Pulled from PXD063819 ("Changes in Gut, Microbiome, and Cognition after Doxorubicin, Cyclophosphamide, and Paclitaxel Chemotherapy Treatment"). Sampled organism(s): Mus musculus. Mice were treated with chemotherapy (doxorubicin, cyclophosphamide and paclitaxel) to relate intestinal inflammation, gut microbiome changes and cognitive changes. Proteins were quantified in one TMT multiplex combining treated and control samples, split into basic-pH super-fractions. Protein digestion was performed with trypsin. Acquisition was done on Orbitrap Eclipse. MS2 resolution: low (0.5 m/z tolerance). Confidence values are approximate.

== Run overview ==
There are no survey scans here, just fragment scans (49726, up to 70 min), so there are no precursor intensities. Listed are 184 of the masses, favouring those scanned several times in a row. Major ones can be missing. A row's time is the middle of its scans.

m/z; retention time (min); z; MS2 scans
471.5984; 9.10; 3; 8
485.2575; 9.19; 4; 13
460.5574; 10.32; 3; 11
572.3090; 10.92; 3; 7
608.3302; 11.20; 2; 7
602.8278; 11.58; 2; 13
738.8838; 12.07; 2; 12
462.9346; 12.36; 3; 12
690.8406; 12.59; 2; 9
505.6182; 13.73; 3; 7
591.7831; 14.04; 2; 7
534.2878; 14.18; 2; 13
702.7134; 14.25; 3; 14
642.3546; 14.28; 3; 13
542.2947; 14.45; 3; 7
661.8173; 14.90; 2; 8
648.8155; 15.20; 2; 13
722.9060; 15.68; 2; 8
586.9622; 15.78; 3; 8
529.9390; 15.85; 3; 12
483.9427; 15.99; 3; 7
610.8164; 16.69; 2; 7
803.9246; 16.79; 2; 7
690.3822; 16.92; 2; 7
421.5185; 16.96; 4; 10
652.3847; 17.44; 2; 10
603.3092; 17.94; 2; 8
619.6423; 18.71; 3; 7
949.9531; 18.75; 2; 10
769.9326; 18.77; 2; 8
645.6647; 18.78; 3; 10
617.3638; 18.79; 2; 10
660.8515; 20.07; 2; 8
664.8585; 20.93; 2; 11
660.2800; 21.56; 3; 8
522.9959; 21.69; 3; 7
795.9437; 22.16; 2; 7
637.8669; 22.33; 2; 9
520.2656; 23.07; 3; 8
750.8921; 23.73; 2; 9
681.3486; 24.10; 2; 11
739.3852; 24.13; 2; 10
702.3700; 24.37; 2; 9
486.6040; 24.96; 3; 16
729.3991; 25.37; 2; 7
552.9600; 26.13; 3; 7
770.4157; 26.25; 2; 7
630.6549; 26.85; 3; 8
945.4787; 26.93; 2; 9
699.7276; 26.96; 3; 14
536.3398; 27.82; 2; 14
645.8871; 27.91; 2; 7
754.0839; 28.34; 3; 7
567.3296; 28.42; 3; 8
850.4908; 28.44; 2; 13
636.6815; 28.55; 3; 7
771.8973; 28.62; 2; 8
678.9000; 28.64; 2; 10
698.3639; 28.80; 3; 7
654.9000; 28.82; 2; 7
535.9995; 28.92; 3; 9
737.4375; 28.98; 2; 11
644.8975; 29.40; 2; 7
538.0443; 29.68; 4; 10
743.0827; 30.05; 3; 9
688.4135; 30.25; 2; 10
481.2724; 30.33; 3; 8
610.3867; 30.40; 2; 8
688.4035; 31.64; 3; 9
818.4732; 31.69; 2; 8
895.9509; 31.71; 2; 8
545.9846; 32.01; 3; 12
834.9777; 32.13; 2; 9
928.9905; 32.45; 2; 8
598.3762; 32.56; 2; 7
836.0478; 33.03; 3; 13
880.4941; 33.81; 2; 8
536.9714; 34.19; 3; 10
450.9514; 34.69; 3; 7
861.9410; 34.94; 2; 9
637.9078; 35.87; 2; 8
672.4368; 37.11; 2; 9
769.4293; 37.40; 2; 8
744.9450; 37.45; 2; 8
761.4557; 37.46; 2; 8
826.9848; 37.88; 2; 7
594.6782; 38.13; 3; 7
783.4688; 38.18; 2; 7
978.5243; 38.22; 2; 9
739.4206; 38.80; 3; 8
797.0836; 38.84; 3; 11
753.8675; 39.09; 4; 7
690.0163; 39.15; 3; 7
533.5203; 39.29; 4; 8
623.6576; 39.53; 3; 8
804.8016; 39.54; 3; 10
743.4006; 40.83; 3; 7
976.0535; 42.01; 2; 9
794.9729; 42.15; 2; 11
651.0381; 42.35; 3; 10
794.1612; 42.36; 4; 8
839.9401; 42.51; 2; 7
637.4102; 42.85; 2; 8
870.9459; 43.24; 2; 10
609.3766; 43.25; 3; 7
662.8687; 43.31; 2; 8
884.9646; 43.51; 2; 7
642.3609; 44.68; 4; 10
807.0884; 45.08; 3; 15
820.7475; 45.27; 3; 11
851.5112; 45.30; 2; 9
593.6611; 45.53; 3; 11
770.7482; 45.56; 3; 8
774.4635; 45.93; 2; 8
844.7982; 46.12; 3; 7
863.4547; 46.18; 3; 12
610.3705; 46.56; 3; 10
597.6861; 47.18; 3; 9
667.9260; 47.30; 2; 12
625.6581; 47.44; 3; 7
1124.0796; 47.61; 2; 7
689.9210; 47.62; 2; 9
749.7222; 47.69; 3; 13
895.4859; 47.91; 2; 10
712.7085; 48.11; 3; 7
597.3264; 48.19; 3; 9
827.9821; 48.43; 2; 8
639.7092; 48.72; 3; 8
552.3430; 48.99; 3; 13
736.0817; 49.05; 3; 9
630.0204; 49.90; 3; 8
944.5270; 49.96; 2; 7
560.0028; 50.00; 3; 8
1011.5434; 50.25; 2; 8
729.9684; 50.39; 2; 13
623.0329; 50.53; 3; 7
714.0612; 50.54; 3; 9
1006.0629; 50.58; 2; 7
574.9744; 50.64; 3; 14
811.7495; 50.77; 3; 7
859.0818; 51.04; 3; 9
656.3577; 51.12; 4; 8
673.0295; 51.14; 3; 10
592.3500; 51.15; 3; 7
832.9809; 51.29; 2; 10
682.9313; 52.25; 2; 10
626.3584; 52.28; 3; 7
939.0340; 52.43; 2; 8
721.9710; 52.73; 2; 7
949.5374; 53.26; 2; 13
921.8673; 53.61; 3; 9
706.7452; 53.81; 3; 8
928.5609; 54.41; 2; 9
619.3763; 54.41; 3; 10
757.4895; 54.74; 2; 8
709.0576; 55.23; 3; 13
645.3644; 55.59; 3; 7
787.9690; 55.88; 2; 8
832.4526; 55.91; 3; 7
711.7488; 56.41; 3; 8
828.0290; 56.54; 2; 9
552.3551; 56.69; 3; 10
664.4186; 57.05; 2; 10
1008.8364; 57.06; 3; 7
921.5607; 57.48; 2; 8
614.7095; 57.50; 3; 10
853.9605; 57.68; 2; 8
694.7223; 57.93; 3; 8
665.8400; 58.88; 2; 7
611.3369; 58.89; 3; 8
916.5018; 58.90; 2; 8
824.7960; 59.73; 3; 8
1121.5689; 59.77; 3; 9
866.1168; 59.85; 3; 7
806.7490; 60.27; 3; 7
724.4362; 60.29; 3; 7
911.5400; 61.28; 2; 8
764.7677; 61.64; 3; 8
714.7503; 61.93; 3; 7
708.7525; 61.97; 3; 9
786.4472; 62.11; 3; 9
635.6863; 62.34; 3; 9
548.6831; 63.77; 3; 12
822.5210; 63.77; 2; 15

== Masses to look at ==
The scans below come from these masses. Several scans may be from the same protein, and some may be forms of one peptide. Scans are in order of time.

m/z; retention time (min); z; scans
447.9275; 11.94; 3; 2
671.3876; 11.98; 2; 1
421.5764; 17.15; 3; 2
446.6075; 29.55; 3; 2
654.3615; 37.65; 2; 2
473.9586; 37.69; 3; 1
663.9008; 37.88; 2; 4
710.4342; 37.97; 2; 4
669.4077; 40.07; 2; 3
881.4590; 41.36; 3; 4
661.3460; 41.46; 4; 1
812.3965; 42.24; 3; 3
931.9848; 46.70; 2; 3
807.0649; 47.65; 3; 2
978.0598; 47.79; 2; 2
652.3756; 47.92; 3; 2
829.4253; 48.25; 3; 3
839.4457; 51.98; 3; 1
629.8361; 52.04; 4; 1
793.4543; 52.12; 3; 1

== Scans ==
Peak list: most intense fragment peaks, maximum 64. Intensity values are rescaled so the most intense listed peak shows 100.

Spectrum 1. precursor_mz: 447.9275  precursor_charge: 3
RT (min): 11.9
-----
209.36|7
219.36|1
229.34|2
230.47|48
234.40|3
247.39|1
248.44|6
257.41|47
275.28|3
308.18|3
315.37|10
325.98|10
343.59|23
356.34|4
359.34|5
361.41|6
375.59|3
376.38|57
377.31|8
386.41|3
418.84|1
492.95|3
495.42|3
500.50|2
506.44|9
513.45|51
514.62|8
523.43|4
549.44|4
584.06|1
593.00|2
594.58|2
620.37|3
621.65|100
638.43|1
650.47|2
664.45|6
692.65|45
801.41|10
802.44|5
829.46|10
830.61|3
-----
Rank 1: [TMT6plex]-IYDAHHK[TMT6plex]
Probability correct: 99%
Alternative assignments: nothing close
Protein: Sucrase-isomaltase, intestinal (Sis, F8VQM5)
Identified fragments: 621.65: b3+ | 376.38: y1+ | 513.45: y2+ | 257.41: y2++ | 692.65: b4+ | 343.59: b1+ | 315.37: a1+ | 325.98: y3++ | 829.46: b5+ | 506.44: b2+ | 377.31: y1+ isotope | 514.62: y2+ isotope | 361.41: y4++ | 359.34: y1-NH3+ | 830.61: b5+ isotope | 495.42: y2-H2O+ | 650.47: y3+ | 500.50: y6++

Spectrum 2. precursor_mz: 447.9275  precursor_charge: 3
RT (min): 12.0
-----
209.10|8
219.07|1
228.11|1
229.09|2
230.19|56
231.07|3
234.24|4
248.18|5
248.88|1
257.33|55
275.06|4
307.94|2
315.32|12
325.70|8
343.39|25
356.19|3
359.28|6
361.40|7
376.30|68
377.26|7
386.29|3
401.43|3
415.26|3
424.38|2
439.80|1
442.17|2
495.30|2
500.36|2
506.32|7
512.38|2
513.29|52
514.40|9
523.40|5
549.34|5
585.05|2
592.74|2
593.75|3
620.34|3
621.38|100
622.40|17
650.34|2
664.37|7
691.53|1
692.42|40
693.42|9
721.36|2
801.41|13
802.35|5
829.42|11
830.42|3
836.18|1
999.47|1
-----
The same precursor as scan 1 and at about the same time. Shared peaks include that scan's b4+, b5+, y1+, y2+, y2++, y3++, y4++ and y6++.
Rank 1: [TMT6plex]-IYDAHHK[TMT6plex]
Probability correct: 99%
Alternative assignments: nothing close
Protein: Sucrase-isomaltase, intestinal (Sis, F8VQM5)
Identified fragments: 621.38: b3+ | 376.30: y1+ | 257.33: y2++ | 513.29: y2+ | 692.42: b4+ | 343.39: b1+ | 622.40: b3+ isotope | 315.32: a1+ | 829.42: b5+ | 693.42: b4+ isotope | 514.40: y2+ isotope | 325.70: y3++ | 506.32: b2+ | 361.40: y4++ | 377.26: y1+ isotope | 359.28: y1-NH3+ | 830.42: b5+ isotope | 415.26: b5++ | 500.36: y6++

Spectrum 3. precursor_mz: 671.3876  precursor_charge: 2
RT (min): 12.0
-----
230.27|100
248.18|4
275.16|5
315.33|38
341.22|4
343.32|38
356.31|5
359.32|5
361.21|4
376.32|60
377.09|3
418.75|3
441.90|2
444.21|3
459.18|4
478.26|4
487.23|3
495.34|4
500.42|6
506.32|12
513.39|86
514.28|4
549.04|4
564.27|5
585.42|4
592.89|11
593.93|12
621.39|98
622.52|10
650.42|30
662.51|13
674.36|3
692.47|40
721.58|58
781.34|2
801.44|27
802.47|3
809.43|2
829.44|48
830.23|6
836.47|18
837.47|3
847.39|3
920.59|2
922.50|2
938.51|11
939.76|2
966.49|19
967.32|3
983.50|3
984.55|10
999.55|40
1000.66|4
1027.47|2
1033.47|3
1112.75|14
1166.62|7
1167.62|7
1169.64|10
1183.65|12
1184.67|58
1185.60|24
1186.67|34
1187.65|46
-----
Same neutral mass as scan 1, at another charge and at about the same time. Shared peaks include that scan's b3+, b4+, b5+, y1+, y2+, y3+, y4++ and y6++.
Rank 1: [TMT6plex]-IYDAHHK[TMT6plex]
Probability correct: 99%
Alternative assignments: nothing close
Protein: Sucrase-isomaltase, intestinal (Sis, F8VQM5)
Identified fragments: 621.39: b3+ | 513.39: y2+ | 376.32: y1+ | 721.58: y4+ | 829.44: b5+ | 999.55: y6+ | 692.47: b4+ | 343.32: b1+ | 315.33: a1+ | 650.42: y3+ | 801.44: a5+ | 966.49: b6+ | 836.47: y5+ | 662.51: parent-H2O++ | 506.32: b2+ | 938.51: a6+ | 622.52: b3+ isotope | 500.42: y6++ | 359.32: y1-NH3+ | 478.26: a2+ | 514.28: y2+ isotope | 361.21: y4++ | 495.34: y2-H2O+ | 1000.66: y6+ isotope | 674.36: b4-H2O+ | 837.47: y5+ isotope | 418.75: y5++ | 967.32: b6+ isotope

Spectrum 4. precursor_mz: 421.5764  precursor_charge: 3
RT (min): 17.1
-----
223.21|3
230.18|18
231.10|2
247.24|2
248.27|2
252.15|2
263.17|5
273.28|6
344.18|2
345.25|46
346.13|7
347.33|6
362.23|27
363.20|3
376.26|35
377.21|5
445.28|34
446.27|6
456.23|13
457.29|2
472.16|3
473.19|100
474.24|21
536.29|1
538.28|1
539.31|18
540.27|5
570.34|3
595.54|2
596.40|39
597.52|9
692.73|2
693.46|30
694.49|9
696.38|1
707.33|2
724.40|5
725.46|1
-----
Rank 1: [TMT6plex]-DQPPGYK[TMT6plex]
Probability correct: 99%
Alternative assignments: nothing close
Protein: Sucrase-isomaltase, intestinal (Sis, F8VQM5)
Identified fragments: 473.19: b2+ | 345.25: b1+ | 596.40: y3+ | 376.26: y1+ | 445.28: a2+ | 693.46: y4+ | 474.24: b2+ isotope | 539.31: y2+ | 456.23: b2-NH3+ | 694.49: y4+ isotope | 597.52: y3+ isotope | 377.21: y1+ isotope | 724.40: b5+ | 540.27: y2+ isotope | 570.34: b3+ | 457.29: b2-NH3+ isotope | 725.46: b5+ isotope

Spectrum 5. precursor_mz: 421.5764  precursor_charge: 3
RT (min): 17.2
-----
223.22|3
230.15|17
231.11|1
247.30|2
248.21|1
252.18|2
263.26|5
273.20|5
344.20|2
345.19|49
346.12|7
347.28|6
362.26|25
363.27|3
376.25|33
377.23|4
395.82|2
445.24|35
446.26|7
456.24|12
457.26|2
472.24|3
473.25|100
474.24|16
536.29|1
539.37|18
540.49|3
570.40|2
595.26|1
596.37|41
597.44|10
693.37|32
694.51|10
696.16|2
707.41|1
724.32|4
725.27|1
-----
The same precursor as scan 4 and at about the same time. Recurring here: that scan's b1+, b2+, b5+, y1+, y2+, y3+ and y4+.
Rank 1: [TMT6plex]-DQPPGYK[TMT6plex]
Probability correct: 99%
Alternative assignments: nothing close
Protein: Sucrase-isomaltase, intestinal (Sis, F8VQM5)
Identified fragments: 473.25: b2+ | 345.19: b1+ | 596.37: y3+ | 445.24: a2+ | 376.25: y1+ | 693.37: y4+ | 539.37: y2+ | 474.24: b2+ isotope | 456.24: b2-NH3+ | 597.44: y3+ isotope | 694.51: y4+ isotope | 377.23: y1+ isotope | 724.32: b5+ | 540.49: y2+ isotope | 457.26: b2-NH3+ isotope | 725.27: b5+ isotope

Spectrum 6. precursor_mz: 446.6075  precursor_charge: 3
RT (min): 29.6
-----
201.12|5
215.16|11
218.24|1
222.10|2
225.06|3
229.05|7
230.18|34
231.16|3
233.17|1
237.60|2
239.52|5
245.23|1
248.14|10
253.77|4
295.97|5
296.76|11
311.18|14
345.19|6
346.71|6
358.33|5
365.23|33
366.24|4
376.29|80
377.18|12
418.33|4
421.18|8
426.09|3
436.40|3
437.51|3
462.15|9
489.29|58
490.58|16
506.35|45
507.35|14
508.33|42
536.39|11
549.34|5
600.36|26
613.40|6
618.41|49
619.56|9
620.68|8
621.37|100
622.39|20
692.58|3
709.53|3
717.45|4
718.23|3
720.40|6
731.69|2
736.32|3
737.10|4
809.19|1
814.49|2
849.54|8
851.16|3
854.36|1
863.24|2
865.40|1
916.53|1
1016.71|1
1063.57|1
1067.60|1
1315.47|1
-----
Rank 1: [TMT6plex]-LYDVEIK[TMT6plex]
Probability correct: 99%
Alternative assignments: nothing close
Protein: Sucrase-isomaltase, intestinal (Sis, F8VQM5)
Identified fragments: 621.37: b3+ | 376.29: y1+ | 489.29: y2+ | 618.41: y3+ | 506.35: b2+ | 600.36: y3-H2O+ | 622.39: b3+ isotope | 507.35: b2+ isotope | 311.18: b3++ | 377.18: y1+ isotope | 619.56: y3+ isotope | 849.54: b5+ | 720.40: b4+ | 358.33: y1-H2O+ | 717.45: y4+

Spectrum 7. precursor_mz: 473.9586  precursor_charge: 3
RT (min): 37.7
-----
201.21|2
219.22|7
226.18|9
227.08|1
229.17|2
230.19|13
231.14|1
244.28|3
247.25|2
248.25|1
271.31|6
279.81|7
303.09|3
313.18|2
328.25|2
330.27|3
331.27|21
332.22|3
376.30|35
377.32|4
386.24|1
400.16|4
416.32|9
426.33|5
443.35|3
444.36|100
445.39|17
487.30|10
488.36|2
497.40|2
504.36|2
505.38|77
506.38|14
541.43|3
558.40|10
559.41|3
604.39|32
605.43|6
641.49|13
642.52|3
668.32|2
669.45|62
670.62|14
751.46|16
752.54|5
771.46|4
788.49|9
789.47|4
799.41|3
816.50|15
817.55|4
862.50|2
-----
Rank 1: [TMT6plex]-TLPQFVEK[TMT6plex]
Probability correct: 99%
Alternative assignments: nothing close
Protein: Sucrase-isomaltase, intestinal (Sis, F8VQM5)
Identified fragments: 444.36: b2+ | 505.38: y2+ | 669.45: b4+ | 376.30: y1+ | 604.39: y3+ | 331.27: b1+ | 445.39: b2+ isotope | 751.46: y4+ | 816.50: b5+ | 506.38: y2+ isotope | 670.62: b4+ isotope | 641.49: a4+ | 487.30: y2-H2O+ | 788.49: a5+ | 416.32: a2+ | 605.43: y3+ isotope | 752.54: y4+ isotope | 426.33: b2-H2O+ | 377.32: y1+ isotope | 817.55: b5+ isotope | 541.43: b3+

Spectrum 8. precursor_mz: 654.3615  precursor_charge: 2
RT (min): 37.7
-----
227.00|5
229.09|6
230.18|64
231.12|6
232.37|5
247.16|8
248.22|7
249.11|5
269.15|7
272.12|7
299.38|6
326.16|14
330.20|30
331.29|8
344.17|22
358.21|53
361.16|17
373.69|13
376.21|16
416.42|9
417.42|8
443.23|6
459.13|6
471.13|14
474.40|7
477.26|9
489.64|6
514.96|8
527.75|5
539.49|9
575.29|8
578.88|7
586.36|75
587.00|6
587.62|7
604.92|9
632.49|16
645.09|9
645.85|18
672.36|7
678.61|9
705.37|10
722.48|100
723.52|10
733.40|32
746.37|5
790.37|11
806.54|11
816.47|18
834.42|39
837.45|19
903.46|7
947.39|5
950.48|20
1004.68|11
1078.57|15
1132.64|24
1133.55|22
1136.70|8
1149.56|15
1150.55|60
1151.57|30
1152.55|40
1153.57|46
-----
Rank 1: [TMT6plex]-QLDFTIGER
Probability correct: 99%
Alternative assignments: nothing close
Protein: Sucrase-isomaltase, intestinal (Sis, F8VQM5)
Identified fragments: 722.48: y6+ | 586.36: b3+ | 358.21: b1+ | 834.42: b5+ | 733.40: b4+ | 330.20: a1+ | 344.17: y3-NH3+ | 950.48: y8+ | 837.45: y7+ | 816.47: b5-H2O+ | 361.16: y3+ | 1004.68: b7+ | 723.52: y6+ isotope | 705.37: y6-NH3+ or a4+ | 575.29: y5+ | 443.23: a2+ | 947.39: b6+

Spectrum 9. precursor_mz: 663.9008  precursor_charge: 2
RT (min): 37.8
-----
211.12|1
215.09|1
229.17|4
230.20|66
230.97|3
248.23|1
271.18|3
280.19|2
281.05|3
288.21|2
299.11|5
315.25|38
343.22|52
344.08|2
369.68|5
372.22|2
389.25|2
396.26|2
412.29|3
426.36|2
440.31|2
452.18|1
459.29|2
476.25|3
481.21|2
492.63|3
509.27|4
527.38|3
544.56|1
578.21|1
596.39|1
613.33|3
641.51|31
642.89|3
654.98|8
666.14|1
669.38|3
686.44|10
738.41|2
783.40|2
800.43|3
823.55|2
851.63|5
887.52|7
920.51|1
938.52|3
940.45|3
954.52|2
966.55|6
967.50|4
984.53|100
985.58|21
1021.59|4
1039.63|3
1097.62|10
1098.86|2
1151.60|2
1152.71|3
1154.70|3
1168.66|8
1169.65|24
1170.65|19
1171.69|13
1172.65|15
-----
Rank 1: [TMT6plex]-LPSNPISTLR
Probability correct: 99%
Alternative assignments: nothing close
Protein: Sucrase-isomaltase, intestinal (Sis, F8VQM5)
Identified fragments: 984.53: y9+ | 343.22: b1+ | 315.25: a1+ | 641.51: b4+ | 985.58: y9+ isotope | 686.44: y6+ | 654.98: parent-H2O++ | 887.52: y8+ | 966.55: y9-H2O+ | 851.63: b6+ | 509.27: b3-H2O+ | 1021.59: b8-H2O+ | 1152.71: b9+ | 800.43: y7+ | 527.38: b3+ | 271.18: y2-NH3+ | 669.38: y6-NH3+ | 1039.63: b8+ | 938.52: b7+ | 412.29: a2+ | 476.25: y4+ | 613.33: a4+ | 783.40: y7-NH3+ | 288.21: y2+ | 738.41: b5+ | 823.55: a6+ | 389.25: y3+ | 440.31: b2+

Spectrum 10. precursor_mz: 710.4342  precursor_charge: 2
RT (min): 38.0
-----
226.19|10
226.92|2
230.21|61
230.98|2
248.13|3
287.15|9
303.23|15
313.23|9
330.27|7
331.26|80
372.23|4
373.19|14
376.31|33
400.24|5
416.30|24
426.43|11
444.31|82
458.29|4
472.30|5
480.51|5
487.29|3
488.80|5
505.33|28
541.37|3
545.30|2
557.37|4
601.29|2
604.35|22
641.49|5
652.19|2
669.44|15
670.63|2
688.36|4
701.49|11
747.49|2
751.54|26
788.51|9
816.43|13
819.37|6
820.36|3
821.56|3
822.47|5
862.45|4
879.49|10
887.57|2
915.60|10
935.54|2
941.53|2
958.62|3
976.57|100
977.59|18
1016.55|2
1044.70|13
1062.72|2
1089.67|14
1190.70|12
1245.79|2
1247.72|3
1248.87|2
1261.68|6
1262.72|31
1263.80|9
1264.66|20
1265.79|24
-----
The same neutral mass as scan 7, in a different charge state and at about the same time. Shared peaks include that scan's b2+, b3+, b4+, b5+, y1+, y2+, y3+ and y4+.
Rank 1: [TMT6plex]-TLPQFVEK[TMT6plex]
Probability correct: 99%
Alternative assignments: nothing close
Protein: Sucrase-isomaltase, intestinal (Sis, F8VQM5)
Identified fragments: 976.57: y6+ | 444.31: b2+ | 331.26: b1+ | 376.31: y1+ | 505.33: y2+ | 751.54: y4+ | 416.30: a2+ | 604.35: y3+ | 977.59: y6+ isotope | 303.23: a1+ | 669.44: b4+ | 1089.67: y7+ | 1044.70: b7+ | 816.43: b5+ | 426.43: b2-H2O+ | 701.49: parent-H2O++ | 915.60: b6+ | 879.49: y5+ | 788.51: a5+ | 488.80: y6++ | 641.49: a4+ | 862.45: y5-NH3+ | 487.29: y2-H2O+ | 958.62: y6-H2O+ | 541.37: b3+ | 670.63: b4+ isotope | 887.57: a6+

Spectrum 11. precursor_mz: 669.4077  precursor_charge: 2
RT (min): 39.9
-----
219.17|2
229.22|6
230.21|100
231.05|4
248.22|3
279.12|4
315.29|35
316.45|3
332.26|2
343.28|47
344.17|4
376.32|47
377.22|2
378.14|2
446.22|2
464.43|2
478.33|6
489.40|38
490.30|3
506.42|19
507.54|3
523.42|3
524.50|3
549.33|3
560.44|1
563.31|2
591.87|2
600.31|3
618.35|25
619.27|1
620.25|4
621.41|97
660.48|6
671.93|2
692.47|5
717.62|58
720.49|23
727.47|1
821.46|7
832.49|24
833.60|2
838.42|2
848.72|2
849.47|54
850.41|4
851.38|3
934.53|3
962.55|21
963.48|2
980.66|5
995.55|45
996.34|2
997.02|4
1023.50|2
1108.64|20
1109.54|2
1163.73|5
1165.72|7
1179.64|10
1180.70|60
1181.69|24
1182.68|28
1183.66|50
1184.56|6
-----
The same neutral mass as scan 6, in a different charge state, but 10 min later. Recurring here: scan 6's b2+, b3+, b4+, b5+, y1+, y2+, y3+ and y4+.
Rank 1: [TMT6plex]-LYDVEIK[TMT6plex]
Probability correct: 99%
Alternative assignments: nothing close
Protein: Sucrase-isomaltase, intestinal (Sis, F8VQM5)
Identified fragments: 621.41: b3+ | 717.62: y4+ | 849.47: b5+ | 376.32: y1+ | 343.28: b1+ | 995.55: y6+ | 489.40: y2+ | 315.29: a1+ | 618.35: y3+ | 832.49: y5+ | 720.49: b4+ | 962.55: b6+ | 506.42: b2+ | 821.46: a5+ | 660.48: parent-H2O++ | 478.33: a2+ | 692.47: a4+ | 850.41: b5+ isotope | 934.53: a6+ | 507.54: b2+ isotope | 490.30: y2+ isotope | 963.48: b6+ isotope | 377.22: y1+ isotope | 833.60: y5+ isotope | 619.27: y3+ isotope

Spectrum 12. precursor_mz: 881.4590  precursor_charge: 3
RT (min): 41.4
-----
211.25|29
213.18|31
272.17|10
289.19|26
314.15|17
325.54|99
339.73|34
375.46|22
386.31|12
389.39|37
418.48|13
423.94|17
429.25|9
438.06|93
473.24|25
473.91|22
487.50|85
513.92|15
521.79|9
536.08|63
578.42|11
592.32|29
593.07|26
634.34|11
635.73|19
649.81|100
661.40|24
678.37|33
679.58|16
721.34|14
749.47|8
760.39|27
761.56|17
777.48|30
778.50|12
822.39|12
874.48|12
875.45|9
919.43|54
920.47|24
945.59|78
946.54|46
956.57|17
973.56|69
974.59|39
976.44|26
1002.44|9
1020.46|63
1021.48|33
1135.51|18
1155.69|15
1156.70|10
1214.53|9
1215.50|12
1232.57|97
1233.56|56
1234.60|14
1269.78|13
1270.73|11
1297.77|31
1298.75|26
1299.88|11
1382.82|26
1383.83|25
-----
Rank 1: [TMT6plex]-RYEVPVPLNIPDTPTSSEENR
Probability correct: 99%
Alternative assignments: nothing close
Protein: Sucrase-isomaltase, intestinal (Sis, F8VQM5)
Identified fragments: 649.81: b9++ | 1232.57: y11+ | 438.06: b5++ | 487.50: b6++ | 945.59: a6+ | 973.56: b6+ | 536.08: b7++ | 1020.46: y9+ | 1233.56: y11+ isotope | 919.43: y8+ | 974.59: b6+ isotope | 389.39: b4++ | 339.73: b3++ | 678.37: b3+ | 1021.48: y9+ isotope | 1297.77: b9+ | 777.48: b4+ | 592.32: b8++ | 760.39: b4-NH3+ | 1298.75: b9+ isotope | 289.19: y2+ | 920.47: y8+ isotope | 661.40: b3-NH3+ | 1135.51: y10+ | 956.57: b6-NH3+ | 761.56: b4-NH3+ isotope | 1155.69: a8+ | 721.34: y6+ | 1269.78: a9+ | 874.48: b5+ | 822.39: y7+ | 778.50: b4+ isotope | 1215.50: y11-NH3+ | 386.31: b1+ | 634.34: y5+ | 272.17: y2-NH3+ | 1214.53: y11-H2O+ | 1002.44: y9-H2O+ | 875.45: b5+ isotope | 749.47: a4+

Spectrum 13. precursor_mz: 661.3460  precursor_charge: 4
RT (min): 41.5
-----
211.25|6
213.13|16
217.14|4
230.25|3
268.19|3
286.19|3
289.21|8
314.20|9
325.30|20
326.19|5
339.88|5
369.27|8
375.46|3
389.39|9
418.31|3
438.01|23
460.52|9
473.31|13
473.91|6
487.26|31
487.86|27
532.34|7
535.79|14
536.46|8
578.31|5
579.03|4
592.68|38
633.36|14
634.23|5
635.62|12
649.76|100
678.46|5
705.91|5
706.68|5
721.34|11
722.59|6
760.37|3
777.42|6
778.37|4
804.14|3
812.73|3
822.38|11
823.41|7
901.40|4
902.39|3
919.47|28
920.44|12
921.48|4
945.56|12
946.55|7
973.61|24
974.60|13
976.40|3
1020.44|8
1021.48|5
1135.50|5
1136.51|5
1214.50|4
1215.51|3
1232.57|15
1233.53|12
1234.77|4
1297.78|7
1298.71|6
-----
Same neutral mass as scan 12, in a different charge state and at about the same time. The peaks in common include that scan's b9++, y2+, y6+, y7+, y8+, y9+, y10+ and y11+.
Rank 1: [TMT6plex]-RYEVPVPLNIPDTPTSSEENR
Probability correct: 99%
Alternative assignments: nothing close
Protein: Sucrase-isomaltase, intestinal (Sis, F8VQM5)
Identified fragments: 649.76: b9++ | 592.68: b8++ | 487.26: b6++ | 919.47: y8+ | 973.61: b6+ | 438.01: b5++ | 1232.57: y11+ | 535.79: b7++ | 974.60: b6+ isotope | 945.56: a6+ | 920.44: y8+ isotope | 1233.53: y11+ isotope | 721.34: y6+ | 822.38: y7+ | 389.39: b4++ | 460.52: y8++ | 1020.44: y9+ | 289.21: y2+ | 823.41: y7+ isotope | 532.34: b2-NH3+ | 1297.78: b9+ | 777.42: b4+ | 1298.71: b9+ isotope | 1021.48: y9+ isotope | 339.88: b3++ | 705.91: b10++ | 1135.50: y10+ | 678.46: b3+ | 901.40: y8-H2O+ | 778.37: b4+ isotope | 418.31: y3+ | 760.37: b4-NH3+

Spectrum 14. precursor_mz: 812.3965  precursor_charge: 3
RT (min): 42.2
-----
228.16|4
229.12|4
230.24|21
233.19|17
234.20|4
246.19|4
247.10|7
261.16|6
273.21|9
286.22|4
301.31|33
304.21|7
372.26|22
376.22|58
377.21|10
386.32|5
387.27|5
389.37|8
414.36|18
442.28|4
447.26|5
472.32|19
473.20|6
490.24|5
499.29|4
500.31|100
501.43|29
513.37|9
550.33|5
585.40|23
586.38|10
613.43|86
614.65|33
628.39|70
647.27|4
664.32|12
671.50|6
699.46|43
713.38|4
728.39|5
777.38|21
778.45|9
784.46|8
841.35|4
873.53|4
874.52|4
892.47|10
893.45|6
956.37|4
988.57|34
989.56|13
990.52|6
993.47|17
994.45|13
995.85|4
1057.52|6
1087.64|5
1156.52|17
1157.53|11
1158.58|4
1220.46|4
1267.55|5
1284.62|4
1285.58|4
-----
Rank 1: [TMT6plex]-AAQIPYDVQYTDINYM[Oxidation]ER
Probability correct: 99%
Alternative assignments: nothing close
Protein: Sucrase-isomaltase, intestinal (Sis, F8VQM5)
Identified fragments: 500.31: b3+ | 613.43: b4+ | 988.57: b7+ | 301.31: b1+ | 501.43: b3+ isotope | 585.40: a4+ | 372.26: b2+ | 472.32: a3+ | 993.47: b15++ | 989.56: b7+ isotope | 273.21: a1+ | 304.21: y2+ | 1057.52: y8+ | 728.39: y5+ | 1087.64: b8+ | 873.53: b6+ | 286.22: y2-H2O+ | 841.35: y6+ | 956.37: y7+ | 1220.46: y9+

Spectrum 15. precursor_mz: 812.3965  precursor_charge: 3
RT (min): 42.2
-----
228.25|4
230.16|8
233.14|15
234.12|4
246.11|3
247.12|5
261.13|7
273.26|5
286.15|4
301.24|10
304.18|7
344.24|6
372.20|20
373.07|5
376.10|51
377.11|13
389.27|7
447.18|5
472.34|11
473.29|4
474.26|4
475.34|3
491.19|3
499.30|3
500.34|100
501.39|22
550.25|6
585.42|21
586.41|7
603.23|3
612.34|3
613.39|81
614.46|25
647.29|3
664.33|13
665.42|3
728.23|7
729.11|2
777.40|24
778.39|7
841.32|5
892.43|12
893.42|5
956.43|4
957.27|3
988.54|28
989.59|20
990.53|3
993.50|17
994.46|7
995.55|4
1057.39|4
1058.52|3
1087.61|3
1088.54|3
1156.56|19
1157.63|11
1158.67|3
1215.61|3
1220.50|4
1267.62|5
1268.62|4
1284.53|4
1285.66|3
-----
Same precursor as scan 14 and at about the same time. The peaks in common include that scan's b7+, b8+, y2+, y5+, y6+, y7+, y8+ and y9+.
Rank 1: [TMT6plex]-AAQIPYDVQYTDINYM[Oxidation]ER
Probability correct: 99%
Alternative assignments: nothing close
Protein: Sucrase-isomaltase, intestinal (Sis, F8VQM5)
Identified fragments: 500.34: b3+ | 613.39: b4+ | 988.54: b7+ | 614.46: b4+ isotope | 501.39: b3+ isotope | 585.42: a4+ | 372.20: b2+ | 989.59: b7+ isotope | 472.34: a3+ | 301.24: b1+ | 304.18: y2+ | 728.23: y5+ | 344.24: a2+ | 273.26: a1+ | 373.07: b2+ isotope | 841.32: y6+ | 956.43: y7+ | 1057.39: y8+ | 286.15: y2-H2O+ | 1220.50: y9+ | 1215.61: b9+ | 1058.52: y8+ isotope | 1087.61: b8+ | 957.27: y7+ isotope | 729.11: y5+ isotope

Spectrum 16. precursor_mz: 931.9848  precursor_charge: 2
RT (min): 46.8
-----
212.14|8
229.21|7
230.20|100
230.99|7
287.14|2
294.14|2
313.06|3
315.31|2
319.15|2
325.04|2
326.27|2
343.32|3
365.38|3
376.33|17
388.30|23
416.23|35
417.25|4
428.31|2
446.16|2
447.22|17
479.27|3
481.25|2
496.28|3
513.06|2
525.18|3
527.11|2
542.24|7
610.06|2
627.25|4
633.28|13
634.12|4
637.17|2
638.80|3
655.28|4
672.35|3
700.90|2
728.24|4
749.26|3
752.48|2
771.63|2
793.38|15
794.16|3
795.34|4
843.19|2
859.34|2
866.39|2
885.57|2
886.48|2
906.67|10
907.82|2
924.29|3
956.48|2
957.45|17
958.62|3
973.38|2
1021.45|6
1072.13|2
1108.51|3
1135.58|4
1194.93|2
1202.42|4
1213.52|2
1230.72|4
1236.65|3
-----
Rank 1: [TMT6plex]-WPNTNDIC[Carbamidomethyl]WAK[TMT6plex]
Probability correct: 99%
Alternative assignments: nothing close
Protein: Sucrase-isomaltase, intestinal (Sis, F8VQM5)
Identified fragments: 416.23: b1+ | 388.30: a1+ | 376.33: y1+ | 957.45: b6+ | 447.22: y2+ | 793.38: y4+ | 633.28: y3+ | 906.67: y5+ | 1021.45: y6+ | 417.25: b1+ isotope | 627.25: b3+ | 728.24: b4+ | 1135.58: y7+ | 634.12: y3+ isotope | 1230.72: b8+ | 958.62: b6+ isotope | 1236.65: y8+ | 907.82: y5+ isotope

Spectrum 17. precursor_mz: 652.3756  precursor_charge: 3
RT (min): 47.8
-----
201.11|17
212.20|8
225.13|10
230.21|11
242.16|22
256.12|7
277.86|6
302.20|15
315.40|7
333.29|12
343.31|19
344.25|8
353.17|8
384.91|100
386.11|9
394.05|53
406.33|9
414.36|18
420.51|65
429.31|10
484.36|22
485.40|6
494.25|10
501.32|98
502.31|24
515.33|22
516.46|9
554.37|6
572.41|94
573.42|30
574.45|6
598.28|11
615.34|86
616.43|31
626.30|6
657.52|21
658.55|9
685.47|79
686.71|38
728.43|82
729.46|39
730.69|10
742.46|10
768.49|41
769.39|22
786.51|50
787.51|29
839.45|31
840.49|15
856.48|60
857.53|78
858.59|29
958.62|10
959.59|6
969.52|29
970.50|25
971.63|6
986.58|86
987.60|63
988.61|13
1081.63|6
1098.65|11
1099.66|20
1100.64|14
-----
Rank 1: [TMT6plex]-LATGITAELQLNPASAR
Probability correct: 99%
Alternative assignments: nothing close
Protein: Sucrase-isomaltase, intestinal (Sis, F8VQM5)
Identified fragments: 501.32: y5+ | 572.41: b4+ | 615.34: y6+ | 986.58: b8+ | 728.43: y7+ | 685.47: b5+ | 857.53: b7+ | 987.60: b8+ isotope | 856.48: y8+ | 786.51: b6+ | 768.49: b6-H2O+ | 729.46: y7+ isotope | 616.43: y6+ isotope | 573.42: b4+ isotope | 787.51: b6+ isotope | 969.52: y9+ | 858.59: b7+ isotope | 502.31: y5+ isotope | 769.39: b6-H2O+ isotope | 515.33: b3+ | 1099.66: b9+ | 343.31: b1+ | 414.36: b2+ | 1100.64: b9+ isotope | 333.29: y3+ | 598.28: y6-NH3+ | 1098.65: y10+ | 494.25: b8++ | 516.46: b3+ isotope | 315.40: a1+ | 554.37: b4-H2O+

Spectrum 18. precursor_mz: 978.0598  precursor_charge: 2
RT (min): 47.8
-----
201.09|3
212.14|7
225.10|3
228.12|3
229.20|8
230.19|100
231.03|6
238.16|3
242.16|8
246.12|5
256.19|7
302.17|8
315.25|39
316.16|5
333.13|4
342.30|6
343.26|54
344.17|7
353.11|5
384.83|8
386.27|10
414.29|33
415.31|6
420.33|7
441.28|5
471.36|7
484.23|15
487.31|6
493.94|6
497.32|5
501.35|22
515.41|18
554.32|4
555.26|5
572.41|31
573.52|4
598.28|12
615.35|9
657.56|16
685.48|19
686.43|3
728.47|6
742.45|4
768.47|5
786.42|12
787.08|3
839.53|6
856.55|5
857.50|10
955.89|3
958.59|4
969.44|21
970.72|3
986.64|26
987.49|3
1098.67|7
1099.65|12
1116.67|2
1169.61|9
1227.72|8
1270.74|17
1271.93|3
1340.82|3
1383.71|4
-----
Same neutral mass as scan 17, in a different charge state and at about the same time. Recurring here: scan 17's b8+, b9+, y3+, y5+, y6+, y7+, y8+ and y10+.
Rank 1: [TMT6plex]-LATGITAELQLNPASAR
Probability correct: 99%
Alternative assignments: nothing close
Protein: Sucrase-isomaltase, intestinal (Sis, F8VQM5)
Identified fragments: 343.26: b1+ | 315.25: a1+ | 414.29: b2+ | 572.41: b4+ | 986.64: b8+ | 501.35: y5+ | 685.48: b5+ | 515.41: b3+ | 1270.74: y12+ | 657.56: a5+ | 484.23: y5-NH3+ | 598.28: y6-NH3+ | 786.42: b6+ | 1099.65: b9+ | 386.27: a2+ or y4-H2O+ | 857.50: b7+ | 1169.61: y11+ | 615.35: y6+ | 1227.72: b10+ | 229.20: y2-NH3+ | 1098.67: y10+ | 728.47: y7+ | 415.31: b2+ isotope | 487.31: a3+ | 246.12: y2+ | 856.55: y8+ | 768.47: b6-H2O+ | 497.32: b3-H2O+ | 554.32: b4-H2O+ | 333.13: y3+ | 573.52: b4+ isotope | 958.59: a8+ | 1383.71: y13+ | 686.43: b5+ isotope | 228.12: y2-H2O+ | 1271.93: y12+ isotope | 987.49: b8+ isotope | 1340.82: b11+

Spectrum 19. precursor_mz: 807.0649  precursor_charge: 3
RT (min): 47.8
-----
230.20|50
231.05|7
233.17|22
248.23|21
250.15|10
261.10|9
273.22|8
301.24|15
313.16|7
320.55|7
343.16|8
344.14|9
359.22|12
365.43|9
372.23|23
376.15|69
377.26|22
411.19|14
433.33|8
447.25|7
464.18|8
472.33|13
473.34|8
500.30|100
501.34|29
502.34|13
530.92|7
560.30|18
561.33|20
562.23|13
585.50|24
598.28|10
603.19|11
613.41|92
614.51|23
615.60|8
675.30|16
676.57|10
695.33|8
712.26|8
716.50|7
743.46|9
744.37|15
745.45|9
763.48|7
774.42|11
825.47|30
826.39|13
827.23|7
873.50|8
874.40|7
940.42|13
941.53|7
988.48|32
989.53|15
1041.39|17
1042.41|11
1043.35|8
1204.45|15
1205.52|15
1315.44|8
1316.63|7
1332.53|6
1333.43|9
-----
Relative to scan 14, this peptide measures about 15.99 Da lighter. Recurring here: that scan's b1+, b2+, b3+, b4+, b6+ and b7+. Shifted by that mass: that scan's y5+ to 712.26, y6+ to 825.47, y7+ to 940.42, y8+ to 1041.39, y9+ to 1204.45.
Rank 1: [TMT6plex]-AAQIPYDVQYTDINYMER
Probability correct: 99%
Alternative assignments: nothing close
Protein: Sucrase-isomaltase, intestinal (Sis, F8VQM5)
Identified fragments: 500.30: b3+ | 613.41: b4+ | 988.48: b7+ | 825.47: y6+ | 501.34: b3+ isotope | 614.51: b4+ isotope | 372.23: b2+ | 1041.39: y8+ | 301.24: b1+ | 1204.45: y9+ | 989.53: b7+ isotope | 940.42: y7+ | 826.39: y6+ isotope | 472.33: a3+ | 1042.41: y8+ isotope | 603.19: y9++ | 598.28: y4+ | 873.50: b6+ | 712.26: y5+ | 273.22: a1+ | 695.33: y5-NH3+ | 941.53: y7+ isotope | 716.50: y11++ | 1332.53: y10+

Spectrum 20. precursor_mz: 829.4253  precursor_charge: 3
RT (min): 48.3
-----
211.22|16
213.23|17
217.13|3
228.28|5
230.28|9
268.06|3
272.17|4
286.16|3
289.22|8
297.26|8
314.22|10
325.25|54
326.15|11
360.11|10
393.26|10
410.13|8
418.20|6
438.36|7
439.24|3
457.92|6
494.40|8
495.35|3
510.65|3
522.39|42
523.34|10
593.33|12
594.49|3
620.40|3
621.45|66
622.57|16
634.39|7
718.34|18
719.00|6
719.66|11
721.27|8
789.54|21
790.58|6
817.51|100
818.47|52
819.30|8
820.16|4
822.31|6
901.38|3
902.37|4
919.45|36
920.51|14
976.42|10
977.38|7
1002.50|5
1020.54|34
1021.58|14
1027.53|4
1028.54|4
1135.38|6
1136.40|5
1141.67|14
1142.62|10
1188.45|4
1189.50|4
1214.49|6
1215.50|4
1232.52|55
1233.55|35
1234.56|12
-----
Relative to scan 13, this peptide measures about 156.10 Da lighter. The peaks in common include scan 13's y2+, y3+, y6+, y7+, y8+, y9+, y10+ and y11+. Moved by the same mass: that scan's b3+ to 522.39 (b2+ here), b4+ to 621.45 (b3+ here), b6+ to 817.51 (b5+ here), b9+ to 1141.67 (b8+ here).
Rank 1: [TMT6plex]-YEVPVPLNIPDTPTSSEENR
Probability correct: 99%
Alternative assignments: nothing close
Protein: Sucrase-isomaltase, intestinal (Sis, F8VQM5)
Identified fragments: 817.51: b5+ | 621.45: b3+ | 1232.52: y11+ | 818.47: b5+ isotope | 522.39: b2+ | 919.45: y8+ | 1233.55: y11+ isotope | 1020.54: y9+ | 789.54: a5+ | 718.34: b4+ | 622.57: b3+ isotope | 920.51: y8+ isotope | 1141.67: b8+ | 1021.58: y9+ isotope | 593.33: a3+ | 1142.62: b8+ isotope | 523.34: b2+ isotope | 393.26: b1+ | 494.40: a2+ | 721.27: y6+ | 289.22: y2+ | 634.39: y5+ | 1135.38: y10+ | 822.31: y7+ | 418.20: y3+ | 1002.50: y9-H2O+ | 1136.40: y10+ isotope | 272.17: y2-NH3+ | 1027.53: b7+ | 902.37: y8-NH3+ | 901.38: y8-H2O+

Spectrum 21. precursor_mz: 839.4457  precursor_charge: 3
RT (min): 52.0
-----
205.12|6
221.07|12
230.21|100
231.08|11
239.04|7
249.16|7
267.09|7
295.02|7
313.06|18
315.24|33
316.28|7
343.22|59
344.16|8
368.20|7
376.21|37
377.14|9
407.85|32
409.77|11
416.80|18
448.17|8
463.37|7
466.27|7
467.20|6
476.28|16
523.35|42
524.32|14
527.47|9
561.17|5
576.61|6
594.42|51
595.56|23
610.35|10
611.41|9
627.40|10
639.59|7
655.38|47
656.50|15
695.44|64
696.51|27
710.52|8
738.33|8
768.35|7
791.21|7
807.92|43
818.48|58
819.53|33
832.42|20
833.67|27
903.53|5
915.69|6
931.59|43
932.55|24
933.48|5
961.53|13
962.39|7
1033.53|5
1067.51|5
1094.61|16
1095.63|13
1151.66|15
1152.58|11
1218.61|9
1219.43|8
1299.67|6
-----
Rank 1: [TMT6plex]-LPSQYLYGFGEAEHTAFK[TMT6plex]
Probability correct: 99%
Alternative assignments: nothing close
Protein: Sucrase-isomaltase, intestinal (Sis, F8VQM5)
Identified fragments: 695.44: y4+ | 343.22: b1+ | 818.48: b5+ | 594.42: y3+ | 655.38: b4+ | 931.59: b6+ or y14++ | 523.35: y2+ | 376.21: y1+ | 315.24: a1+ | 819.53: b5+ isotope | 833.67: parent-H2O+++ | 696.51: y4+ isotope | 595.56: y3+ isotope | 832.42: y5+ | 416.80: y5++ | 1094.61: b7+ | 1151.66: b8+ | 656.50: b4+ isotope | 524.32: y2+ isotope | 1095.63: b7+ isotope | 961.53: y6+ | 1152.58: b8+ isotope | 409.77: b5++ | 627.40: a4+ | 1218.61: y9+ | 527.47: b3+ | 377.14: y1+ isotope | 1219.43: y9+ isotope | 962.39: y6+ isotope | 466.27: b6++ | 903.53: a6+

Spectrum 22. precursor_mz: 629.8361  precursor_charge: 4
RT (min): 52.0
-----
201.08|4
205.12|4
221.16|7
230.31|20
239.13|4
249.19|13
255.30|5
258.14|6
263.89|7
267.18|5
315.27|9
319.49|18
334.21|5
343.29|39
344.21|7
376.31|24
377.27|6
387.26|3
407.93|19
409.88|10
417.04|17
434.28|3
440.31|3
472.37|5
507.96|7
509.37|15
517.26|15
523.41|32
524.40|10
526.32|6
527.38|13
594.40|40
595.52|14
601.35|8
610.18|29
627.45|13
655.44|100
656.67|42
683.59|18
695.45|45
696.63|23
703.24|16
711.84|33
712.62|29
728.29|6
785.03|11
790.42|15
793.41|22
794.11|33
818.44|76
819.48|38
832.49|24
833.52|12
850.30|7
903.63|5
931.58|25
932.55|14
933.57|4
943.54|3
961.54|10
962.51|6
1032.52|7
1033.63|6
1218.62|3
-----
The same neutral mass as scan 21, in a different charge state and at about the same time. The peaks in common include scan 21's y1+, y2+, y3+, y4+, y5+, y5++, y6+ and y9+.
Rank 1: [TMT6plex]-LPSQYLYGFGEAEHTAFK[TMT6plex]
Probability correct: 99%
Alternative assignments: nothing close
Protein: Sucrase-isomaltase, intestinal (Sis, F8VQM5)
Identified fragments: 655.44: b4+ | 818.44: b5+ | 695.45: y4+ | 594.40: y3+ | 343.29: b1+ | 819.48: b5+ isotope | 711.84: y11++ | 523.41: y2+ | 610.18: y9++ | 931.58: b6+ | 832.49: y5+ | 376.31: y1+ | 696.63: y4+ isotope | 793.41: y12++ | 683.59: y10++ | 417.04: y5++ | 509.37: b3-H2O+ | 595.52: y3+ isotope | 932.55: b6+ isotope | 527.38: b3+ | 627.45: a4+ | 833.52: y5+ isotope | 961.54: y6+ | 409.88: b5++ | 524.40: y2+ isotope | 315.27: a1+ | 1032.52: y7+ | 377.27: y1+ isotope | 962.51: y6+ isotope | 903.63: a6+ | 440.31: b2+ | 943.54: y6-H2O+ | 1218.62: y9+

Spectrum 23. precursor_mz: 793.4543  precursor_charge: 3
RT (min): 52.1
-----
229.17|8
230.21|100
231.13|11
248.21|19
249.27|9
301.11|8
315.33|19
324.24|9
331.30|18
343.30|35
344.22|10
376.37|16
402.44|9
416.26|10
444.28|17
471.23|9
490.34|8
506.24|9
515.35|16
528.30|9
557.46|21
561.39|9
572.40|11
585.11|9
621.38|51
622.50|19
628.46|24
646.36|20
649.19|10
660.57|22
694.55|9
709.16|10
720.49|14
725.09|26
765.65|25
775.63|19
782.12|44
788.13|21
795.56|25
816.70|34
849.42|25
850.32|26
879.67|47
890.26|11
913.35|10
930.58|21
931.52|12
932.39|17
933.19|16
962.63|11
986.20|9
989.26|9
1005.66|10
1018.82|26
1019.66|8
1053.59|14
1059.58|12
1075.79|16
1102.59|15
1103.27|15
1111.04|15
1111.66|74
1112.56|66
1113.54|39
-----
Compared with scan 11, this peptide measures about 1040.54 Da heavier. The peaks in common include scan 11's b1+, b3+, b4+, b5+ and b6+.
Rank 1: [TMT6plex]-LYDVEIK[TMT6plex]ENPFGIQVR
Probability correct: 99%
Alternative assignments: nothing close
Protein: Sucrase-isomaltase, intestinal (Sis, F8VQM5)
Identified fragments: 621.38: b3+ | 879.67: y13++ | 782.12: b9++ | 343.30: b1+ | 816.70: y7+ | 725.09: b8++ | 1018.82: y15++ | 849.42: b5+ | 765.65: y11++ | 660.57: b7++ | 930.58: y8+ | 622.50: b3+ isotope | 315.33: a1+ | 515.35: y4+ | 1102.59: b15++ | 720.49: b4+ | 931.52: y8+ isotope | 1059.58: y9+ | 962.63: b6+ | 572.40: y5+ | 709.16: y10++ | 989.26: b13++

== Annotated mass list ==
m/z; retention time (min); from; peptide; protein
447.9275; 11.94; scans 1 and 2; [TMT6plex]-IYDAHHK[TMT6plex]; Sis
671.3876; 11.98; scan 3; [TMT6plex]-IYDAHHK[TMT6plex]; Sis
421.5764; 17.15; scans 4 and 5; [TMT6plex]-DQPPGYK[TMT6plex]; Sis
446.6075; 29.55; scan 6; [TMT6plex]-LYDVEIK[TMT6plex]; Sis
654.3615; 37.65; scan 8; [TMT6plex]-QLDFTIGER; Sis
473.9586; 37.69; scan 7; [TMT6plex]-TLPQFVEK[TMT6plex]; Sis
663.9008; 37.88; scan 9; [TMT6plex]-LPSNPISTLR; Sis
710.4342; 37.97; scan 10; [TMT6plex]-TLPQFVEK[TMT6plex]; Sis
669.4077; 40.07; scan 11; [TMT6plex]-LYDVEIK[TMT6plex]; Sis
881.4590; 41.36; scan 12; [TMT6plex]-RYEVPVPLNIPDTPTSSEENR; Sis
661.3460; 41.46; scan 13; [TMT6plex]-RYEVPVPLNIPDTPTSSEENR; Sis
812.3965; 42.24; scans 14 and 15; [TMT6plex]-AAQIPYDVQYTDINYM[Oxidation]ER; Sis
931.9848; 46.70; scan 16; [TMT6plex]-WPNTNDIC[Carbamidomethyl]WAK[TMT6plex]; Sis
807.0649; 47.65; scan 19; [TMT6plex]-AAQIPYDVQYTDINYMER; Sis
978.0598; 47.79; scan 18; [TMT6plex]-LATGITAELQLNPASAR; Sis
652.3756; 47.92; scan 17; [TMT6plex]-LATGITAELQLNPASAR; Sis
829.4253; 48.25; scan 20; [TMT6plex]-YEVPVPLNIPDTPTSSEENR; Sis
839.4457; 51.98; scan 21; [TMT6plex]-LPSQYLYGFGEAEHTAFK[TMT6plex]; Sis
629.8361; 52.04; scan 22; [TMT6plex]-LPSQYLYGFGEAEHTAFK[TMT6plex]; Sis
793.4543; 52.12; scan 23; [TMT6plex]-LYDVEIK[TMT6plex]ENPFGIQVR; Sis

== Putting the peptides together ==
- Scans 1, 2, 3, 4, 5, 6, 7, 8, 9, 10, 11, 12, 13, 14, 15, 16, 17, 18, 19, 20, 21, 22 and 23: 13 peptides of Sucrase-isomaltase, intestinal (Sis, F8VQM5). These scans cover residues 982-998, 1001-1010, 1025-1068, 1097-1114, 1128-1134, 1239-1265, 1268-1275 and 1314-1324 of its 1818 residues.